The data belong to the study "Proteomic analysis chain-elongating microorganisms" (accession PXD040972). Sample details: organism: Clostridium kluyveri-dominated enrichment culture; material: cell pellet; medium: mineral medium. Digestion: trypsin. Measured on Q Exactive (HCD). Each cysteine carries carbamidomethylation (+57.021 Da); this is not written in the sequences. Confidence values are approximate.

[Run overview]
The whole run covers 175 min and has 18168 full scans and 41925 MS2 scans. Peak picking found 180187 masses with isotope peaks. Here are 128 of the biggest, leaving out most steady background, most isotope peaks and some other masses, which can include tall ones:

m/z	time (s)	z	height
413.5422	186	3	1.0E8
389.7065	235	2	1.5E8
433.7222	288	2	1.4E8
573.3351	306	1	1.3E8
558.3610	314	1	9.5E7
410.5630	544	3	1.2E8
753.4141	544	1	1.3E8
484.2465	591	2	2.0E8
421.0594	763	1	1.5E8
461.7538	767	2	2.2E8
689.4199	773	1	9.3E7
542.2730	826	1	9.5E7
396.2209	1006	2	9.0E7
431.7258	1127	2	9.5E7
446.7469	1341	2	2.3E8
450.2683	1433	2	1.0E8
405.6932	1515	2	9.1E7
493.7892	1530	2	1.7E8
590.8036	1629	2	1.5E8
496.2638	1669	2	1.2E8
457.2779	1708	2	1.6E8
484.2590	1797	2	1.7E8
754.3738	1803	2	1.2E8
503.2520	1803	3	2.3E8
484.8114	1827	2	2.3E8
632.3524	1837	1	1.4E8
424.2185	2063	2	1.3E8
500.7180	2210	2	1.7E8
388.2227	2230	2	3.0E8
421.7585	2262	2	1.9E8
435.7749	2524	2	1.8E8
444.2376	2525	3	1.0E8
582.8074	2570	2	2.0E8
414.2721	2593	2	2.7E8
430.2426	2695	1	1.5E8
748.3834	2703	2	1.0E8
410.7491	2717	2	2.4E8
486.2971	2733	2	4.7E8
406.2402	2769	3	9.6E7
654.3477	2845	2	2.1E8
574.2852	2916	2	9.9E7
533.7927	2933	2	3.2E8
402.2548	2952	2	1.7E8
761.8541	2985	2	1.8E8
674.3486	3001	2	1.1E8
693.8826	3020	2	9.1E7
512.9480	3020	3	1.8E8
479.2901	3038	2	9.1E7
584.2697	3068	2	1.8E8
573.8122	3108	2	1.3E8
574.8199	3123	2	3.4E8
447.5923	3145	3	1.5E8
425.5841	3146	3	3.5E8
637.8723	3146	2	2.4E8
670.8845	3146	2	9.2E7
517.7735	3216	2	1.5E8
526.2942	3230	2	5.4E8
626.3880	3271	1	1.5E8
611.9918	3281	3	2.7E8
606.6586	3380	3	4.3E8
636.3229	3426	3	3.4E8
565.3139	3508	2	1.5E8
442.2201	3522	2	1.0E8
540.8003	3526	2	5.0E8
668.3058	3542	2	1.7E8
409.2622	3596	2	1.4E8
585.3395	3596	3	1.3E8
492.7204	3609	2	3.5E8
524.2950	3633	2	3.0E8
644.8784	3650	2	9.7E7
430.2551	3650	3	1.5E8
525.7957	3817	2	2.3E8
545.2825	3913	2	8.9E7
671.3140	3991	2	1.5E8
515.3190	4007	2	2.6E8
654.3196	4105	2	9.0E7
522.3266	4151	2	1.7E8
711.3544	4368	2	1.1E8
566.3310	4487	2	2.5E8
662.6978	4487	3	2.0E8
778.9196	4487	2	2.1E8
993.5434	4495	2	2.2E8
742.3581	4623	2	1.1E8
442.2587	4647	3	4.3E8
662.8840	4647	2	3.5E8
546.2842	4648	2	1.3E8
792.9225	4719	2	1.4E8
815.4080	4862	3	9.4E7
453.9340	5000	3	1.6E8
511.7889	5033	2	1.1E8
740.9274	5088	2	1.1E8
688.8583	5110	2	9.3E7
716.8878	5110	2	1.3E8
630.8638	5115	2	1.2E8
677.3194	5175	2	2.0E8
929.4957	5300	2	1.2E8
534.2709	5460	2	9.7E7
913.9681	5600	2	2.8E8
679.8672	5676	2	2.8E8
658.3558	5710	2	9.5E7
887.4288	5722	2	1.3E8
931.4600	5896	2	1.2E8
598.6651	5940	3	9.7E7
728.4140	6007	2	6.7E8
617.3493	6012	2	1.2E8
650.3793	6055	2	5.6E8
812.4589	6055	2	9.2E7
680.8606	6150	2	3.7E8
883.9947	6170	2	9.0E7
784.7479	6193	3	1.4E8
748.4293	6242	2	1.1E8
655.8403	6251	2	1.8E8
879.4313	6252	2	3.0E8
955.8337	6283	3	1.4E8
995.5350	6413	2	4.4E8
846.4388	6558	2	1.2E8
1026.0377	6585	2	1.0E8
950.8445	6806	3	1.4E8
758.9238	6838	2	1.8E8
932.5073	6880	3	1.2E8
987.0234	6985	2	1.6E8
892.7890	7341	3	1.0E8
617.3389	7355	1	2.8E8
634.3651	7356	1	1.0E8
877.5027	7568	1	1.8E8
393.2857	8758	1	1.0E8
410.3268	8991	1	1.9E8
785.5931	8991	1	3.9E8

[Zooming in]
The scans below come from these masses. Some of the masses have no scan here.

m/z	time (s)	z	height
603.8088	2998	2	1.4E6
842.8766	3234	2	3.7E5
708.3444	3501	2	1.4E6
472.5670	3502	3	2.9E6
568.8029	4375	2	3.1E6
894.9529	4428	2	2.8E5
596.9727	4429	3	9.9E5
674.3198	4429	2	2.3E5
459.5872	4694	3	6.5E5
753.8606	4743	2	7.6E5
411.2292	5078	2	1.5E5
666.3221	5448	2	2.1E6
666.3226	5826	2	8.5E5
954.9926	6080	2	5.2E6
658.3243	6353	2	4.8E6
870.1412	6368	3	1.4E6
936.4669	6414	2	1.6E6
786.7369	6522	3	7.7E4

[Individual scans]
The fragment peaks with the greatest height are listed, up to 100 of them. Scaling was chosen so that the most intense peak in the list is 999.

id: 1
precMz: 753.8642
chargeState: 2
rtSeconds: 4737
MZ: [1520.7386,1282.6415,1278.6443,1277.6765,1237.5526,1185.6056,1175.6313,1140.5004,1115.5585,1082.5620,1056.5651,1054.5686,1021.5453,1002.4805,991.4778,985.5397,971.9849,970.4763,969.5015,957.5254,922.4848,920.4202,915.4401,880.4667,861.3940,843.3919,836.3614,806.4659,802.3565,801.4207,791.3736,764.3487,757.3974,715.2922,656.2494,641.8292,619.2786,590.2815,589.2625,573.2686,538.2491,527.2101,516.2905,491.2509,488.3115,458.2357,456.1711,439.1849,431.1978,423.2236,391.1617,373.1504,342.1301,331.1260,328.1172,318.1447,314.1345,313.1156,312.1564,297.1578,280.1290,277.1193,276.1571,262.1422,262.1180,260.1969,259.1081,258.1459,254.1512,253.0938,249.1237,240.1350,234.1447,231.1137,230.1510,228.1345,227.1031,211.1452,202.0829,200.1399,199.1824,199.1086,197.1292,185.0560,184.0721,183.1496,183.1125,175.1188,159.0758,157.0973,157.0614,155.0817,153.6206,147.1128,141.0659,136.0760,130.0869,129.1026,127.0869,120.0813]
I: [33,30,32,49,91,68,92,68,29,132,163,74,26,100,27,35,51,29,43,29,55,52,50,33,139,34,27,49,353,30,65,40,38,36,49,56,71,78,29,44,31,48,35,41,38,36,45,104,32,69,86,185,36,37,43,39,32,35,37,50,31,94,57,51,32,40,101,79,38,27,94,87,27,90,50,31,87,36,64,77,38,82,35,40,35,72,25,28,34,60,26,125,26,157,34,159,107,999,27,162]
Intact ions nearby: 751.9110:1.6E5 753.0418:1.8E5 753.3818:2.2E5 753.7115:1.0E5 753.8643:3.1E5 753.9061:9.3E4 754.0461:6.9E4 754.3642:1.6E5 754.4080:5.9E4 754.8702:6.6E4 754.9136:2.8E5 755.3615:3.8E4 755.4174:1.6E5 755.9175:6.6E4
Leading candidate: GVLPGYEGGWTQDK
Estimated probability: 90%
Peak identities: 129.1026 -> a2; 130.0869 -> y1-NH3; 136.0760 -> Y immonium; 147.1128 -> y1; 157.0973 -> b2; 262.1422 -> y2; 318.1447 -> internal PGY; 491.2509 -> y4; 619.2786 -> y11++; 791.3736 -> y7; 920.4202 -> y8; 1140.5004 -> y10; 1237.5526 -> y11

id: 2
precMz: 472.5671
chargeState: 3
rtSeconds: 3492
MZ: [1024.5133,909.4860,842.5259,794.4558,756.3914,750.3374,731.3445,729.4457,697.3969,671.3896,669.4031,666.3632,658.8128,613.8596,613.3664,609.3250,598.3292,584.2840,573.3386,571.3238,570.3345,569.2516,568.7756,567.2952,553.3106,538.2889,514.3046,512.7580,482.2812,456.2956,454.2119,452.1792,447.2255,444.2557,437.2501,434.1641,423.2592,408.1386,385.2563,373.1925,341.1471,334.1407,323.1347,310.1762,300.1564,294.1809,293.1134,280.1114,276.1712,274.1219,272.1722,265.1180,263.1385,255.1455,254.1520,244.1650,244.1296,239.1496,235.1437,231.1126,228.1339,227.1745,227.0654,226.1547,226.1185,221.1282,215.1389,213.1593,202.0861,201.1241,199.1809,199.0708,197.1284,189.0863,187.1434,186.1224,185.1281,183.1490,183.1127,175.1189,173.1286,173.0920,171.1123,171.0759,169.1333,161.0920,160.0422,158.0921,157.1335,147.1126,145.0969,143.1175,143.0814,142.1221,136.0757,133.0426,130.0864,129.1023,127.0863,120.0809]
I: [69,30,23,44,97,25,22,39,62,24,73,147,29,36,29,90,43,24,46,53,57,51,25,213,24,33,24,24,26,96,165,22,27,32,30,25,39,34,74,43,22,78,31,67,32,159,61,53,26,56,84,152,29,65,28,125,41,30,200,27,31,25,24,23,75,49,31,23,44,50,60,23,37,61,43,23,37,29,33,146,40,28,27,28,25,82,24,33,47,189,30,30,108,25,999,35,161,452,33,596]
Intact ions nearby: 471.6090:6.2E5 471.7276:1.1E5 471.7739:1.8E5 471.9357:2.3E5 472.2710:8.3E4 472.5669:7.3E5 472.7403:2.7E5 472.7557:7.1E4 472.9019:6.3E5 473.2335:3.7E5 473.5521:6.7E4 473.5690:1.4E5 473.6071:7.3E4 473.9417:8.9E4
Leading candidate: VYEDDKVLCFK
Estimated probability: 99%
Peak identities: 120.0809 -> F immonium; 129.1023 -> y1-H2O; 130.0864 -> y1-NH3; 133.0426 -> C(cam) immonium; 136.0757 -> Y immonium; 147.1126 -> y1; 213.1593 -> internal VL; 235.1437 -> a2; 244.1296 -> internal DK; 263.1385 -> b2; 265.1180 -> internal YE-CO; 274.1219 -> internal LC; 276.1712 -> y2-H2O; 293.1134 -> internal YE; 294.1809 -> y2; 373.1925 -> internal VLC; 408.1386 -> internal YED; 454.2119 -> y3; 512.7580 -> y8++; 567.2952 -> y4; 658.8128 -> y10++; 666.3632 -> y5; 794.4558 -> y6; 909.4860 -> y7; 1024.5133 -> y8

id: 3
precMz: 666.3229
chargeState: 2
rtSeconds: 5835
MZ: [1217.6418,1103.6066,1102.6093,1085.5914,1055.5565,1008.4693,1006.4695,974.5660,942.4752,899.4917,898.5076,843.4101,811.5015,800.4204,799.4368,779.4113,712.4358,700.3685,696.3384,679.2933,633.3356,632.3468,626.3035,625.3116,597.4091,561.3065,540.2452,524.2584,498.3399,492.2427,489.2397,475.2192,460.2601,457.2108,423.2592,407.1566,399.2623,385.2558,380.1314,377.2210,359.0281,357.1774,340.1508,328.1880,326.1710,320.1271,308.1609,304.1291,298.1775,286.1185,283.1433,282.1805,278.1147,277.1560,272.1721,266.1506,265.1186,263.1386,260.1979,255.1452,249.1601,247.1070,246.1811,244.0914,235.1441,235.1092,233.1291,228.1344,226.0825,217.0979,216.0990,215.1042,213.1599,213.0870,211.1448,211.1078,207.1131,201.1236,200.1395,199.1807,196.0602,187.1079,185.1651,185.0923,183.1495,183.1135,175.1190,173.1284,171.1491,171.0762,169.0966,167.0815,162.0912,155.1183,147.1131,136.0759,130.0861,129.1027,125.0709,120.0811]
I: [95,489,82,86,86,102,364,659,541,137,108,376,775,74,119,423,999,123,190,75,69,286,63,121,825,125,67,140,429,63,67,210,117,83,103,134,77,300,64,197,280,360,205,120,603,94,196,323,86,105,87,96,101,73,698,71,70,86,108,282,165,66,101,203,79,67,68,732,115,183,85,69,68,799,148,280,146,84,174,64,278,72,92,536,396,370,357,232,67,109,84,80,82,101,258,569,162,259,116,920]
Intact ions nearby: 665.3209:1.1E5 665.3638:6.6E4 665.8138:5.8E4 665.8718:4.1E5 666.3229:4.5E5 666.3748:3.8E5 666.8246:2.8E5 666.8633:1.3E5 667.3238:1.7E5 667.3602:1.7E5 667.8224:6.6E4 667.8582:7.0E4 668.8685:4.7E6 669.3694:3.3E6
Leading candidate: DPIYFATM[Oxidation]MVK
Estimated probability: 95%
Competing matches: DPIYFATMM[Oxidation]VK (prob. 5%)
Peak identities, assuming the first: 120.0811 -> F immonium; 129.1027 -> y1-H2O; 130.0861 -> y1-NH3; 136.0759 -> Y immonium; 147.1131 -> y1; 185.0923 -> a2; 213.0870 -> b2; 246.1811 -> y2; 298.1775 -> a3; 308.1609 -> b3-H2O; 320.1271 -> internal ATM[Oxidation]; 326.1710 -> b3; 377.2210 -> y3; 380.1314 -> internal TM[Oxidation]M; 460.2601 -> y4-CH4SO; 489.2397 -> b4; 524.2584 -> y4; 561.3065 -> y5-CH4SO; 625.3116 -> y5; 632.3468 -> y6-CH4SO; 696.3384 -> y6; 779.4113 -> y7-CH4SO; 843.4101 -> y7; 942.4752 -> y8-CH4SO; 1006.4695 -> y8; 1055.5565 -> y9-CH4SO
Further peaks fit a co-eluting peptide: LNEYVDVLIPR, charge 2, m/z 665.87; its peaks: 175.1190 -> y1; 228.1344 -> b2; 272.1721 -> y2; 357.1774 -> b3; 385.2558 -> y3; 498.3399 -> y4; 597.4091 -> y5; 712.4358 -> y6; 811.5015 -> y7; 974.5660 -> y8; 1103.6066 -> y9

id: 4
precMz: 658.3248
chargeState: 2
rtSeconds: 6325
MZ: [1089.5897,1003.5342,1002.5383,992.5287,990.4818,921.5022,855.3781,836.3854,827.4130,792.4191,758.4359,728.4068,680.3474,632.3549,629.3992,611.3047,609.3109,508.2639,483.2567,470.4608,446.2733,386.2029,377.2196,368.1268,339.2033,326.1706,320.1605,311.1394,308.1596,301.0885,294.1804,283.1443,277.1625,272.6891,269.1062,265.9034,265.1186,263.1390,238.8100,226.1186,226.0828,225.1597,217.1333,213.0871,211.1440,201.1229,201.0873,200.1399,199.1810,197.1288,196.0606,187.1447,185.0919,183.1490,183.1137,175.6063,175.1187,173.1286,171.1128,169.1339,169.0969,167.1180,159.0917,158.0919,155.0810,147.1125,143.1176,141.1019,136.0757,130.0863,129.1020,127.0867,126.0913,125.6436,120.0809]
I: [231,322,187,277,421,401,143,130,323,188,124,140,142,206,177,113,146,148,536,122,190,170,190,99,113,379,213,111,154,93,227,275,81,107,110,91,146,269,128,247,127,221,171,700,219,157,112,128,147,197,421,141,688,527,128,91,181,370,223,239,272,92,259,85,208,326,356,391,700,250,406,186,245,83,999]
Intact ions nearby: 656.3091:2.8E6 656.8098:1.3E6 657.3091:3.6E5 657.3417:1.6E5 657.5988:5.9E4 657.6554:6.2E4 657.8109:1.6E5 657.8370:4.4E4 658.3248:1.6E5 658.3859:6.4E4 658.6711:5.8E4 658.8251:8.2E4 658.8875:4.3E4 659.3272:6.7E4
Against scan 3, the neutral mass is about 16.00 Da lighter. Shared peaks include scan 3's b2, b3, y1 and y3. Moved by the same mass: scan 3's y4 to 508.2639, y5 to 609.3109, y6 to 680.3474, y7 to 827.4130, y8 to 990.4818.
Leading candidate: DPIYFATMMVK
Estimated probability: 99%
Peak identities: 120.0809 -> F immonium; 129.1020 -> y1-H2O; 130.0863 -> y1-NH3; 136.0757 -> Y immonium; 147.1125 -> y1; 185.0919 -> a2; 213.0871 -> b2; 308.1596 -> b3-H2O; 320.1605 -> internal FAT; 326.1706 -> b3; 377.2196 -> y3; 508.2639 -> y4; 609.3109 -> y5; 680.3474 -> y6; 827.4130 -> y7; 990.4818 -> y8
Further peaks fit a co-eluting peptide: LIPAYELDLLR, charge 2, m/z 658.38; its peaks: 175.1187 -> y1; 629.3992 -> y5; 758.4359 -> y6; 921.5022 -> y7; 1089.5897 -> y9

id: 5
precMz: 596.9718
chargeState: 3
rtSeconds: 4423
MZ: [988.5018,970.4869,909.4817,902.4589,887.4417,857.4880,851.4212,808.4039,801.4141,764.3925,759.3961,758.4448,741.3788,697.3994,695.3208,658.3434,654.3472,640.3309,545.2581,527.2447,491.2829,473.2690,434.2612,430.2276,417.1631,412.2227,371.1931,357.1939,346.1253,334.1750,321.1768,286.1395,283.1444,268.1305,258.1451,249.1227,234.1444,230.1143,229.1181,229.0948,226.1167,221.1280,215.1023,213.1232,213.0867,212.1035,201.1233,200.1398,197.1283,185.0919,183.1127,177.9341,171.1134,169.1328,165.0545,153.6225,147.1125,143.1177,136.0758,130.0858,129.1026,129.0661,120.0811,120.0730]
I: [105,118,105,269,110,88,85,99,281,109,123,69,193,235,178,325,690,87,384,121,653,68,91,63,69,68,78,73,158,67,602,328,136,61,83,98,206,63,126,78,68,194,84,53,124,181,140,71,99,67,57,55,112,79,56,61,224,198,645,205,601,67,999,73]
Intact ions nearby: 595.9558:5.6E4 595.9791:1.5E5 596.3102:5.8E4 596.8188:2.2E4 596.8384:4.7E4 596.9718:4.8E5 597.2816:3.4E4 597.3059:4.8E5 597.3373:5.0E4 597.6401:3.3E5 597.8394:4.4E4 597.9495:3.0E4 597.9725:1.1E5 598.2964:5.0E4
Leading candidate: KATEDLTQTFYGISSK
Estimated probability: 99%
Peak identities: 120.0811 -> F immonium; 129.1026 -> y1-H2O; 130.0858 -> y1-NH3; 136.0758 -> Y immonium; 143.1177 -> internal GI-CO; 147.1125 -> y1; 171.1134 -> internal GI; 183.1127 -> b2-NH3; 200.1398 -> b2; 201.1233 -> internal IS; 212.1035 -> internal TQ-H2O; 221.1280 -> internal TF-CO; 229.1181 -> internal DL; 230.1143 -> internal TQ; 234.1444 -> y2; 249.1227 -> internal TF; 258.1451 -> internal GIS; 321.1768 -> y3; 334.1750 -> internal YGI; 346.1253 -> internal TED; 371.1931 -> b7-H2O++; 412.2227 -> b4-H2O; 417.1631 -> internal ATED; 430.2276 -> b4; 434.2612 -> y4; 473.2690 -> y5-H2O; 491.2829 -> y5; 527.2447 -> b5-H2O; 545.2581 -> b5; 640.3309 -> b6-H2O; 654.3472 -> y6; 658.3434 -> b6; 741.3788 -> b7-H2O; 759.3961 -> b7; 801.4141 -> y7; 887.4417 -> b8; 902.4589 -> y8; 970.4869 -> b9-H2O; 988.5018 -> b9

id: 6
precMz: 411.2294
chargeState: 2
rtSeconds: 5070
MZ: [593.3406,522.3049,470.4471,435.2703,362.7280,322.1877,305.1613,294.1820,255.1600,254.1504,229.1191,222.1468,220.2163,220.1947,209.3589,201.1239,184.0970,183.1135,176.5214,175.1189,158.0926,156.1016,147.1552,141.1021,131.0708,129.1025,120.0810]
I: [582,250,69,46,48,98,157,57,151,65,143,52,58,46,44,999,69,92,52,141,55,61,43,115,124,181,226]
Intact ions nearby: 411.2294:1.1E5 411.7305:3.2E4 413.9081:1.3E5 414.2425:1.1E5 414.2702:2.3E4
Leading candidate: DLASIFR
Estimated probability: 98%
Peak identities: 120.0810 -> F immonium; 158.0926 -> y1-NH3; 175.1189 -> y1; 201.1239 -> a2; 229.1191 -> b2; 305.1613 -> y2-NH3; 322.1877 -> y2; 435.2703 -> y3; 522.3049 -> y4; 593.3406 -> y5

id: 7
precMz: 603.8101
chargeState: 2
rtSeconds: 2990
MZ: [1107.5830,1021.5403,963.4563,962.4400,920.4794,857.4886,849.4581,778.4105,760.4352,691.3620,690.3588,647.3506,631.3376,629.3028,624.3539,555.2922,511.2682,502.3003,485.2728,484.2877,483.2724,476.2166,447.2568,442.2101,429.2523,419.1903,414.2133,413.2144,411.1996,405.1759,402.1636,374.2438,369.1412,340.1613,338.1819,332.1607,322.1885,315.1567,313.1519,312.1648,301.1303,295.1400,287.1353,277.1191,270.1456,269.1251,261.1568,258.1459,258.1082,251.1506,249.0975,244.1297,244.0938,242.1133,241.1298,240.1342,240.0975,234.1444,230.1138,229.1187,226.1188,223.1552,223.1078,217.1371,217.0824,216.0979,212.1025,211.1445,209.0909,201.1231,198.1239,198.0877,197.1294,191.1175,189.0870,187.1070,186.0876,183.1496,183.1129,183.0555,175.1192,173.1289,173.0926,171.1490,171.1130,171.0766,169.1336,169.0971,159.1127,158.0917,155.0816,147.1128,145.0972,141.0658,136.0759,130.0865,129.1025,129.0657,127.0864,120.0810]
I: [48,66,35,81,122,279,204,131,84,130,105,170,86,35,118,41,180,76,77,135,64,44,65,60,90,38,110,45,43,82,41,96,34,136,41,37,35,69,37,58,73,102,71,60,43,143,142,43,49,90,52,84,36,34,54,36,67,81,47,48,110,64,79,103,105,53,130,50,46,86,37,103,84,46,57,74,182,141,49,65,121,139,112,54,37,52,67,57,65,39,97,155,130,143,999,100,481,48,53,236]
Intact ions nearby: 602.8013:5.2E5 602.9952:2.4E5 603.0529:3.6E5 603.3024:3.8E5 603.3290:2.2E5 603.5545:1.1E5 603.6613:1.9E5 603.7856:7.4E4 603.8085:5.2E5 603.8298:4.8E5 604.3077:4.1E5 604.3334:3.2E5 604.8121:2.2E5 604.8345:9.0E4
Leading candidate: GGATAAFEQLNK
Estimated probability: 99%
Peak identities: 120.0810 -> F immonium; 129.1025 -> y1-H2O; 130.0865 -> y1-NH3; 147.1128 -> y1; 158.0917 -> a3; 186.0876 -> b3; 212.1025 -> internal GAT-H2O; 230.1138 -> internal GAT; 244.1297 -> y2-NH3; 261.1568 -> y2; 269.1251 -> b4-H2O; 287.1353 -> b4; 340.1613 -> b5-H2O; 374.2438 -> y3; 405.1759 -> internal FEQ; 411.1996 -> b6-H2O; 419.1903 -> internal AAFE; 476.2166 -> internal AFEQ; 484.2877 -> y4-H2O; 485.2728 -> y4-NH3; 502.3003 -> y4; 511.2682 -> y9++; 631.3376 -> y5; 778.4105 -> y6; 849.4581 -> y7; 920.4794 -> y8; 1021.5403 -> y9

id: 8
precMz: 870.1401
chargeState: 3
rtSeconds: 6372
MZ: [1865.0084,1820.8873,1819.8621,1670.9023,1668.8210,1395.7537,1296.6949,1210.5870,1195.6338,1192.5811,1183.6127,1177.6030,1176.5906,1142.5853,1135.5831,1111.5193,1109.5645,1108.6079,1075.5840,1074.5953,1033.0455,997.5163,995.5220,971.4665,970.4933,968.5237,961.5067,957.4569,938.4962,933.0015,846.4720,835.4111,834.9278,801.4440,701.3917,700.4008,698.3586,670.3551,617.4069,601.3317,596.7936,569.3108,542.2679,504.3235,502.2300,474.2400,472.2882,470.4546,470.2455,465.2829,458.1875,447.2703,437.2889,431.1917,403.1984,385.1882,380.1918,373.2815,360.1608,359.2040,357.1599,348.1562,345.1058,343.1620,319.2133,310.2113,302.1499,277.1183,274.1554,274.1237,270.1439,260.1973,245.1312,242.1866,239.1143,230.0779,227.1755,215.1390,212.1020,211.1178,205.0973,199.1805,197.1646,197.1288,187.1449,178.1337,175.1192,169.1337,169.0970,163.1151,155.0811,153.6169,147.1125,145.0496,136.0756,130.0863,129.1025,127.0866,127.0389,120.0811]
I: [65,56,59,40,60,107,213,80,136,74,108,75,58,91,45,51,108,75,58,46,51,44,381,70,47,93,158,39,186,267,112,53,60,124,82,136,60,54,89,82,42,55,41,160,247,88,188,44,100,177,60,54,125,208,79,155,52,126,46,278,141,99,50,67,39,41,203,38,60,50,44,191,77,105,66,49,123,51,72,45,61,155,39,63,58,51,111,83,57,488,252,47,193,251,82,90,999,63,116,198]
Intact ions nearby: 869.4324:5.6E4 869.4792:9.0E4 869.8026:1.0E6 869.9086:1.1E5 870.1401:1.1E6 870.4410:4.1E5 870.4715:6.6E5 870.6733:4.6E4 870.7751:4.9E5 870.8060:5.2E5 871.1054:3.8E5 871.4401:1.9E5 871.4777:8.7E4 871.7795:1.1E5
Leading candidate: LKPGFEAPVCIVTSIGHTVEIPSR via the M+1 peak
Estimated probability: 99%
Peak identities: 120.0811 -> F immonium; 175.1192 -> y1; 242.1866 -> b2; 302.1499 -> internal PGF; 348.1562 -> internal FEA; 357.1599 -> internal PVC; 359.2040 -> y3; 431.1917 -> internal PGFE; 470.2455 -> internal PVCI; 472.2882 -> y4; 474.2400 -> internal CIVT; 502.2300 -> internal PGFEA; 569.3108 -> internal PVCIV; 601.3317 -> y5; 670.3551 -> internal PVCIVT; 698.3586 -> b13-NH3++; 700.4008 -> y6; 801.4440 -> y7; 834.9278 -> y15++; 933.0015 -> y17++; 938.4962 -> y8; 968.5237 -> y18++; 995.5220 -> y9; 1033.0455 -> y19++; 1108.6079 -> y10; 1183.6127 -> y22++; 1195.6338 -> y11; 1296.6949 -> y12; 1395.7537 -> y13; 1865.0084 -> y17

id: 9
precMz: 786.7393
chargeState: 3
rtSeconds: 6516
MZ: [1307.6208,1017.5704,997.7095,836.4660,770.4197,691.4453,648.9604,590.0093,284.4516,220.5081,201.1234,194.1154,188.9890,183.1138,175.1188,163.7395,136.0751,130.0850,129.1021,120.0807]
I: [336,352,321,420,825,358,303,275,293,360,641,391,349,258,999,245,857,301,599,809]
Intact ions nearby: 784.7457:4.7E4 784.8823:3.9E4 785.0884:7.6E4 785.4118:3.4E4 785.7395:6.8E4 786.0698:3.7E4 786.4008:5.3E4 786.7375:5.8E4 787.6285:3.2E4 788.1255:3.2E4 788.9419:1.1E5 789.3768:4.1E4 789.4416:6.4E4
Leading candidate: no peptide assigned

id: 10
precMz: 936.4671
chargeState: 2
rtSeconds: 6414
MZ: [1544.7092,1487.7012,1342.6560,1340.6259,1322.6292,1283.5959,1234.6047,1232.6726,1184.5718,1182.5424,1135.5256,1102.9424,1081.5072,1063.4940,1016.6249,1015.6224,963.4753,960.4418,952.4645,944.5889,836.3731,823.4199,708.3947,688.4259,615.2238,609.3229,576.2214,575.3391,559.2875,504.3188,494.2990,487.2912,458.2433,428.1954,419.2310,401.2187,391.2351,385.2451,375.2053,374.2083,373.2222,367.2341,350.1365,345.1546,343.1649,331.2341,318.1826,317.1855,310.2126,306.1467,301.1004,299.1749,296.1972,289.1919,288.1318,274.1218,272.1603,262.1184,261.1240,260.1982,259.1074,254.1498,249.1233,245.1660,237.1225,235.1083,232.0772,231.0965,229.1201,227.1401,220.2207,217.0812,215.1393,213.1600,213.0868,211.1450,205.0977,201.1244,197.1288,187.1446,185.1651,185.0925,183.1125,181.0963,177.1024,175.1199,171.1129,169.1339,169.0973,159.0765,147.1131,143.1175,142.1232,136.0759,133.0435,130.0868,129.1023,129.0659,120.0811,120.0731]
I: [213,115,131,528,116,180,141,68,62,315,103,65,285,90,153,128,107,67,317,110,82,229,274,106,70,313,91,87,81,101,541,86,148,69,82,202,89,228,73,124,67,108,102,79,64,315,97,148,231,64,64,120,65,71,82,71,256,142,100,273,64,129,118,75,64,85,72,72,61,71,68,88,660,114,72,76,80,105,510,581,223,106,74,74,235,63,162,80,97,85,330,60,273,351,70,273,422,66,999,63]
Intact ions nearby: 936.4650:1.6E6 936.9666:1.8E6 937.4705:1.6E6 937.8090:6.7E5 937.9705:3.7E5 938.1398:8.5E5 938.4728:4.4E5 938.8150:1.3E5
Leading candidate: LTLGFGTTEEDVDYALK
Estimated probability: 99%
Peak identities: 120.0811 -> F immonium; 129.1023 -> y1-H2O; 130.0868 -> y1-NH3; 136.0759 -> Y immonium; 143.1175 -> internal LG-CO; 147.1131 -> y1; 159.0765 -> internal GT; 171.1129 -> internal LG; 177.1024 -> internal GF-CO; 187.1446 -> a2; 197.1288 -> b2-H2O; 205.0977 -> internal GF; 213.0868 -> internal TE-H2O; 215.1393 -> b2; 231.0965 -> internal TE; 235.1083 -> internal YA; 254.1498 -> internal TLG-H2O; 260.1982 -> y2; 262.1184 -> internal GFG; 272.1603 -> internal TLG; 306.1467 -> internal FGT; 310.2126 -> b3-H2O; 318.1826 -> internal LGF; 331.2341 -> y3; 350.1365 -> internal DYA; 367.2341 -> b4-H2O; 375.2053 -> internal LGFG; 385.2451 -> b4; 419.2310 -> internal TLGF; 494.2990 -> y4; 609.3229 -> y5; 708.3947 -> y6; 823.4199 -> y7; 952.4645 -> y8; 1063.4940 -> y9-H2O; 1081.5072 -> y9; 1283.5959 -> y11; 1340.6259 -> y12; 1487.7012 -> y13; 1544.7092 -> y14

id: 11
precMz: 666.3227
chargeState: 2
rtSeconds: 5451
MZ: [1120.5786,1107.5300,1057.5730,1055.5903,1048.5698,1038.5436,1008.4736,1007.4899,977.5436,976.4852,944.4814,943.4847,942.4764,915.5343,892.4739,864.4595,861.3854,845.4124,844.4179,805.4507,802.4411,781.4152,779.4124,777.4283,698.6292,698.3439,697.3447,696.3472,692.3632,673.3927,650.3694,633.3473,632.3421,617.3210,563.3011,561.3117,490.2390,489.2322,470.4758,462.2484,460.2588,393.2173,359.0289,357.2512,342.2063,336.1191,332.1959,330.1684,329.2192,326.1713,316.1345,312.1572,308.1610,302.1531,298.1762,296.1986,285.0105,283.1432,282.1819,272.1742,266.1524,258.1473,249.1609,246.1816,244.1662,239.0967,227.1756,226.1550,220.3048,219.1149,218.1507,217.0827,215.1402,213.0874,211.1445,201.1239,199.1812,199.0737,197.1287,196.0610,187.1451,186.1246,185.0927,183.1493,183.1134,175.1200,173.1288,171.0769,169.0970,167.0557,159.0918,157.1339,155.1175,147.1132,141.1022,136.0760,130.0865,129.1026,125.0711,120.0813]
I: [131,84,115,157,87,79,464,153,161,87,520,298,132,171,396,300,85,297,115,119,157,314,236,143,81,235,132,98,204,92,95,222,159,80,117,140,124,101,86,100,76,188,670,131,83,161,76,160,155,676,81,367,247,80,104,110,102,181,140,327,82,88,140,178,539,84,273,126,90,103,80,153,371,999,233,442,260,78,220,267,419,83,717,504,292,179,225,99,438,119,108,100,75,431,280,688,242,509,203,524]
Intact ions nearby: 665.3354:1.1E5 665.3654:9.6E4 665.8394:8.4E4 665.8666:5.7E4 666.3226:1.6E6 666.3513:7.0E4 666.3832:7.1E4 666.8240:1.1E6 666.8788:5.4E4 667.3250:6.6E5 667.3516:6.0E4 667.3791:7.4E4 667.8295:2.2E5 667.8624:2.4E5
Same precursor as scan 3, but 6 min earlier. A modification may sit on another residue here, which would move the fragments between the two sites. Recurring here: that scan's b2, b3, b4, y1, y2 and y6.
Leading candidate: DPIYFATMM[Oxidation]VK
Estimated probability: 90%
Competing matches: DPIYFATM[Oxidation]MVK (prob. 10%)
Peak identities, assuming the first: 120.0813 -> F immonium; 129.1026 -> y1-H2O; 130.0865 -> y1-NH3; 136.0760 -> Y immonium; 147.1132 -> y1; 185.0927 -> a2; 213.0874 -> b2; 246.1816 -> y2; 298.1762 -> a3; 308.1610 -> b3-H2O; 326.1713 -> b3; 329.2192 -> y3-CH4SO; 393.2173 -> y3; 460.2588 -> y4-CH4SO; 489.2322 -> b4; 561.3117 -> y5-CH4SO; 632.3421 -> y6-CH4SO; 696.3472 -> y6; 779.4124 -> y7-CH4SO; 942.4764 -> y8-CH4SO

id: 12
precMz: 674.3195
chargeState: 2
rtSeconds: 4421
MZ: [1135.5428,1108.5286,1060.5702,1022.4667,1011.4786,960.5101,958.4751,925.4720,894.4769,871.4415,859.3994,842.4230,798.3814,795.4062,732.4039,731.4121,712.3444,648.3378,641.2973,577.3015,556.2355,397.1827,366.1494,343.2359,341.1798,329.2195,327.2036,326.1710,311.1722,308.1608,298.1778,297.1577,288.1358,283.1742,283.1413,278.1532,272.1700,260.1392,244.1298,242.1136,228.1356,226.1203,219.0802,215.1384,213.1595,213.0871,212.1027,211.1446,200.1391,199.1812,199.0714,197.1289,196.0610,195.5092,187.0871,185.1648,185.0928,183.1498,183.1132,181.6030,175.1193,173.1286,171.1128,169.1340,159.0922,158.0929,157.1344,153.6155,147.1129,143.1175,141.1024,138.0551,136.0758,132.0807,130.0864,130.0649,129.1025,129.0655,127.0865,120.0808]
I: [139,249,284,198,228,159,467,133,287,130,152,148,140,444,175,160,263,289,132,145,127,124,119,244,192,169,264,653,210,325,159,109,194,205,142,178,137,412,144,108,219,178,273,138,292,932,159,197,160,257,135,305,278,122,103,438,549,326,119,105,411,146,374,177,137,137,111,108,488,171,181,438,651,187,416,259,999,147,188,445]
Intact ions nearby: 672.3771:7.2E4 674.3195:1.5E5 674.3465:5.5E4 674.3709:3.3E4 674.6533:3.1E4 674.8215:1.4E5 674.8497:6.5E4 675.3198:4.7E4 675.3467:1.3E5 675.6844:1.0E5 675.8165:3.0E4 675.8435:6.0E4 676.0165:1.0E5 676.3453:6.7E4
Relative to scan 3, the neutral mass is about 15.99 Da heavier. Recurring here: scan 3's b2, b3 and y1. Shifted by that mass: scan 3's y5 to 641.2973, y6 to 712.3444, y7 to 859.3994, y8 to 1022.4667.
Leading candidate: DPIYFATM[Oxidation]M[Oxidation]VK
Estimated probability: 99%
Peak identities: 120.0808 -> F immonium; 129.1025 -> y1-H2O; 130.0864 -> y1-NH3; 136.0758 -> Y immonium; 147.1129 -> y1; 185.0928 -> a2; 213.0871 -> b2; 298.1778 -> a3; 308.1608 -> b3-H2O; 326.1710 -> b3; 329.2195 -> y3-CH4SO; 577.3015 -> y5-CH4SO; 641.2973 -> y5; 648.3378 -> y6-CH4SO; 712.3444 -> y6; 795.4062 -> y7-CH4SO; 859.3994 -> y7; 958.4751 -> y8-CH4SO; 1022.4667 -> y8; 1135.5428 -> y9

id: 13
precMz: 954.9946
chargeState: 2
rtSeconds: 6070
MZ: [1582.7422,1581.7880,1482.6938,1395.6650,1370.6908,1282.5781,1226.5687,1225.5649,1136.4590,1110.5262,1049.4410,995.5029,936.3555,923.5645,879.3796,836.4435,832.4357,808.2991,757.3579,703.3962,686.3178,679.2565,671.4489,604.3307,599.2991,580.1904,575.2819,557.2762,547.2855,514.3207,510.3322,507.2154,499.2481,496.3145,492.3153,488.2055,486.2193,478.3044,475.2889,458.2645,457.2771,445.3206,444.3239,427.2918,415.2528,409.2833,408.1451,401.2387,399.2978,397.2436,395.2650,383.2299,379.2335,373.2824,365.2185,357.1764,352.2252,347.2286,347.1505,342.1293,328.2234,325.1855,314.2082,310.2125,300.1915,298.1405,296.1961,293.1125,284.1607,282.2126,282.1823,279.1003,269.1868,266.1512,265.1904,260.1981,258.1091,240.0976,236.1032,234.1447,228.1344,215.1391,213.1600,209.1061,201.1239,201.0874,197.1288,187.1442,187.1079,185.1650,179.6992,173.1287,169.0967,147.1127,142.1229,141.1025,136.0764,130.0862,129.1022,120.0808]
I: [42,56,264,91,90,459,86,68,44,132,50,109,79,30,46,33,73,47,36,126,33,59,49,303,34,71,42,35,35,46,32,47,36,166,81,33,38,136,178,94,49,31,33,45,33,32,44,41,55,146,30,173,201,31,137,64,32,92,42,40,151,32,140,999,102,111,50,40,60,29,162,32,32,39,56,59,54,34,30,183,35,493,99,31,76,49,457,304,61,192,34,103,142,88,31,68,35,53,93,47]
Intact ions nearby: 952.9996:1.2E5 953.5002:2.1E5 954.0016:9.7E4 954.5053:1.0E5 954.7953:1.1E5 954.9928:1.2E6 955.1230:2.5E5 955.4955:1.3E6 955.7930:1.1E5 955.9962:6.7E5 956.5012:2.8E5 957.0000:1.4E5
Leading candidate: ITIVSIGDDYEVEQISK
Estimated probability: 99%
Peak identities: 129.1022 -> y1-H2O; 130.0862 -> y1-NH3; 136.0764 -> Y immonium; 147.1127 -> y1; 169.0967 -> internal VS-H2O; 173.1287 -> internal SI-CO; 185.1650 -> internal IV-CO; 187.1079 -> internal VS; 187.1442 -> a2; 197.1288 -> b2-H2O; 201.1239 -> internal SI; 213.1600 -> internal IV; 215.1391 -> b2; 234.1447 -> y2; 240.0976 -> internal EQ-H2O; 258.1091 -> internal EQ; 282.1823 -> internal IVS-H2O; 293.1125 -> internal YE; 296.1961 -> internal TIV-H2O; 300.1915 -> internal IVS; 310.2125 -> b3-H2O; 314.2082 -> internal TIV; 328.2234 -> b3; 347.2286 -> y3; 357.1764 -> internal VEQ; 399.2978 -> a4; 401.2387 -> internal TIVS; 409.2833 -> b4-H2O; 427.2918 -> b4; 457.2771 -> y4-H2O; 458.2645 -> y4-NH3; 475.2889 -> y4; 486.2193 -> internal EVEQ; 496.3145 -> b5-H2O; 514.3207 -> b5; 604.3307 -> y5; 703.3962 -> y6; 832.4357 -> y7; 995.5029 -> y8; 1110.5262 -> y9; 1225.5649 -> y10; 1226.5687 -> y10 M+1; 1282.5781 -> y11; 1395.6650 -> y12; 1482.6938 -> y13

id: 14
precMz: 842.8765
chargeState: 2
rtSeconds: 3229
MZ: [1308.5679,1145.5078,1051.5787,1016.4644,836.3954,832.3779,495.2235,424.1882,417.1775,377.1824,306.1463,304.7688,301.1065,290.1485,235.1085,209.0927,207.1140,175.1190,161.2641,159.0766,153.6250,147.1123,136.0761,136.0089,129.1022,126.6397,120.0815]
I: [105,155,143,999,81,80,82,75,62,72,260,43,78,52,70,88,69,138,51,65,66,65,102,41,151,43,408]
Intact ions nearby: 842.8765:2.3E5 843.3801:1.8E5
Leading candidate: TGFAYEPSPTTNEDR
Estimated probability: 99%
Peak identities: 120.0815 -> F immonium; 136.0761 -> Y immonium; 159.0766 -> b2; 175.1190 -> y1; 207.1140 -> internal AY-CO; 235.1085 -> internal AY; 290.1485 -> y2; 306.1463 -> b3; 377.1824 -> b4; 832.3779 -> y7; 1016.4644 -> y9; 1145.5078 -> y10; 1308.5679 -> y11

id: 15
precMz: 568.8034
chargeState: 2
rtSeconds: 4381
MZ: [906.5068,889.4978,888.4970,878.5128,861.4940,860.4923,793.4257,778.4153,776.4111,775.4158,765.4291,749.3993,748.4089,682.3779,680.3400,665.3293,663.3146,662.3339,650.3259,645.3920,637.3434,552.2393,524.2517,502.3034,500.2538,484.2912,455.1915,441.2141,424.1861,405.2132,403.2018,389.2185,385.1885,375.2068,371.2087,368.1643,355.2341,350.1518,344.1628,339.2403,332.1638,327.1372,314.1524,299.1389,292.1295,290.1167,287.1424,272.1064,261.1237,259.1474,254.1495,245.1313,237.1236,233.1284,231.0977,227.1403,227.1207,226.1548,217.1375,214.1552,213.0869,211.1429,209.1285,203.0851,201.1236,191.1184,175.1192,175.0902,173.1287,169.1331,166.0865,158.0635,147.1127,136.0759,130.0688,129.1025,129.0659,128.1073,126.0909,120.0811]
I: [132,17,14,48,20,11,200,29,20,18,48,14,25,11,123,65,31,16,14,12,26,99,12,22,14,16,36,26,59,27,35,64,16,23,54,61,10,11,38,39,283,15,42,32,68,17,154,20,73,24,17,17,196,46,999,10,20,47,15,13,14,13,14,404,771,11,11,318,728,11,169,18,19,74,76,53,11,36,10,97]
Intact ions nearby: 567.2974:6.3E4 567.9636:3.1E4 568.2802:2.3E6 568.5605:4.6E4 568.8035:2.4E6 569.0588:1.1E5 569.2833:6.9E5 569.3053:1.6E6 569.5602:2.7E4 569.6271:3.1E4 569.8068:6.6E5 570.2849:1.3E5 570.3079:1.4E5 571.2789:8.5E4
Leading candidate: KPYYQIIPD
Estimated probability: 98%
Peak identities: 136.0759 -> Y immonium; 209.1285 -> b2-NH3; 213.0869 -> y2-H2O; 226.1548 -> b2; 231.0977 -> y2; 332.1638 -> b5-NH3++; 355.2341 -> internal QII; 371.2087 -> b3-H2O; 389.2185 -> b3; 405.2132 -> internal YQI; 424.1861 -> internal PYY; 455.1915 -> internal YYQ; 662.3339 -> b5-H2O; 663.3146 -> b5-NH3; 665.3293 -> internal PYYQI; 680.3400 -> b5; 765.4291 -> a6; 775.4158 -> b6-H2O; 778.4153 -> internal PYYQII; 793.4257 -> b6; 878.5128 -> a7; 888.4970 -> b7-H2O; 906.5068 -> b7

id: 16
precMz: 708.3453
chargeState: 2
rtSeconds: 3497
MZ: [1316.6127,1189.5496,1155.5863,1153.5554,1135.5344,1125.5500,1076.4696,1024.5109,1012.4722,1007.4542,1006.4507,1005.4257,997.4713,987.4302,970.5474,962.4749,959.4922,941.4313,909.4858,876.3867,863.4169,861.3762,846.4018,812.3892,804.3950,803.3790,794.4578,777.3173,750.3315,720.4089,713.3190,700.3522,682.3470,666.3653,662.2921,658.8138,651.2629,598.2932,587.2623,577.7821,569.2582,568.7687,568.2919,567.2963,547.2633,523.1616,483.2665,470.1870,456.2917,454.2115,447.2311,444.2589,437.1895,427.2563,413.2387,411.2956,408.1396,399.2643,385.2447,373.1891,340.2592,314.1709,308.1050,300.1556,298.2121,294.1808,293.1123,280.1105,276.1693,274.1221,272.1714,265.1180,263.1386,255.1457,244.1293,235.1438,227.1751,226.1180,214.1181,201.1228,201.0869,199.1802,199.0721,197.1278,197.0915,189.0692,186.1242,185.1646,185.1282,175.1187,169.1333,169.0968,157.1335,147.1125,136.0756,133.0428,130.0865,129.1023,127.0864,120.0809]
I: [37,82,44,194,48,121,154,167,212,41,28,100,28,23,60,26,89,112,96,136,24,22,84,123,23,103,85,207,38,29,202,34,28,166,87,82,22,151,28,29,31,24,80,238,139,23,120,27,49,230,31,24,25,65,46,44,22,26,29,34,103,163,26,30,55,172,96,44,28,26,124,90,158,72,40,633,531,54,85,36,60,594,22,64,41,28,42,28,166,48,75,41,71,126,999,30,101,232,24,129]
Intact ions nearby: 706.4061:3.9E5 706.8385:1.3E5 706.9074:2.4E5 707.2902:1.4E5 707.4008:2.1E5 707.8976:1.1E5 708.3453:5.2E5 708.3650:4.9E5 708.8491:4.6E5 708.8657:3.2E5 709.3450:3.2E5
Same neutral mass as scan 2, at another charge and at about the same time. The peaks in common include that scan's y2, y3, y4, y5, y6, y7, y8 and y10++.
Leading candidate: VYEDDKVLCFK
Estimated probability: 99%
Peak identities: 120.0809 -> F immonium; 129.1023 -> y1-H2O; 130.0865 -> y1-NH3; 133.0428 -> C(cam) immonium; 136.0756 -> Y immonium; 147.1125 -> y1; 235.1438 -> a2; 263.1386 -> b2; 276.1693 -> y2-H2O; 294.1808 -> y2; 373.1891 -> internal VLC; 408.1396 -> internal YED; 437.1895 -> y3-NH3; 454.2115 -> y3; 567.2963 -> y4; 568.7687 -> y9-NH3++; 658.8138 -> y10++; 666.3653 -> y5; 750.3315 -> b6; 794.4578 -> y6; 909.4858 -> y7; 962.4749 -> b8; 1024.5109 -> y8; 1135.5344 -> y9-H2O; 1153.5554 -> y9; 1316.6127 -> y10

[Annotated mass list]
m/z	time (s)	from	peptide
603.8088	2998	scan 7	GGATAAFEQLNK
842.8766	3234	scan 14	TGFAYEPSPTTNEDR
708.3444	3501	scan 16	VYEDDKVLCFK
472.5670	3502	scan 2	VYEDDKVLCFK
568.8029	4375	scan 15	KPYYQIIPD
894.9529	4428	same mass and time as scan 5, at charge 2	KATEDLTQTFYGISSK
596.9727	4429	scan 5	KATEDLTQTFYGISSK
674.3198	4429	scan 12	DPIYFATM[Oxidation]M[Oxidation]VK
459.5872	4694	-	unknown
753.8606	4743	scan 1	GVLPGYEGGWTQDK
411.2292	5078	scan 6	DLASIFR
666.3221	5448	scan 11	DPIYFATMM[Oxidation]VK (site uncertain)
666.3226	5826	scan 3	DPIYFATM[Oxidation]MVK (site uncertain)
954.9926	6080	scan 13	ITIVSIGDDYEVEQISK
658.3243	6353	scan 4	DPIYFATMMVK
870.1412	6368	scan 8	LKPGFEAPVCIVTSIGHTVEIPSR via the M+1 peak
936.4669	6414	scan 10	LTLGFGTTEEDVDYALK
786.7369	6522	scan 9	unknown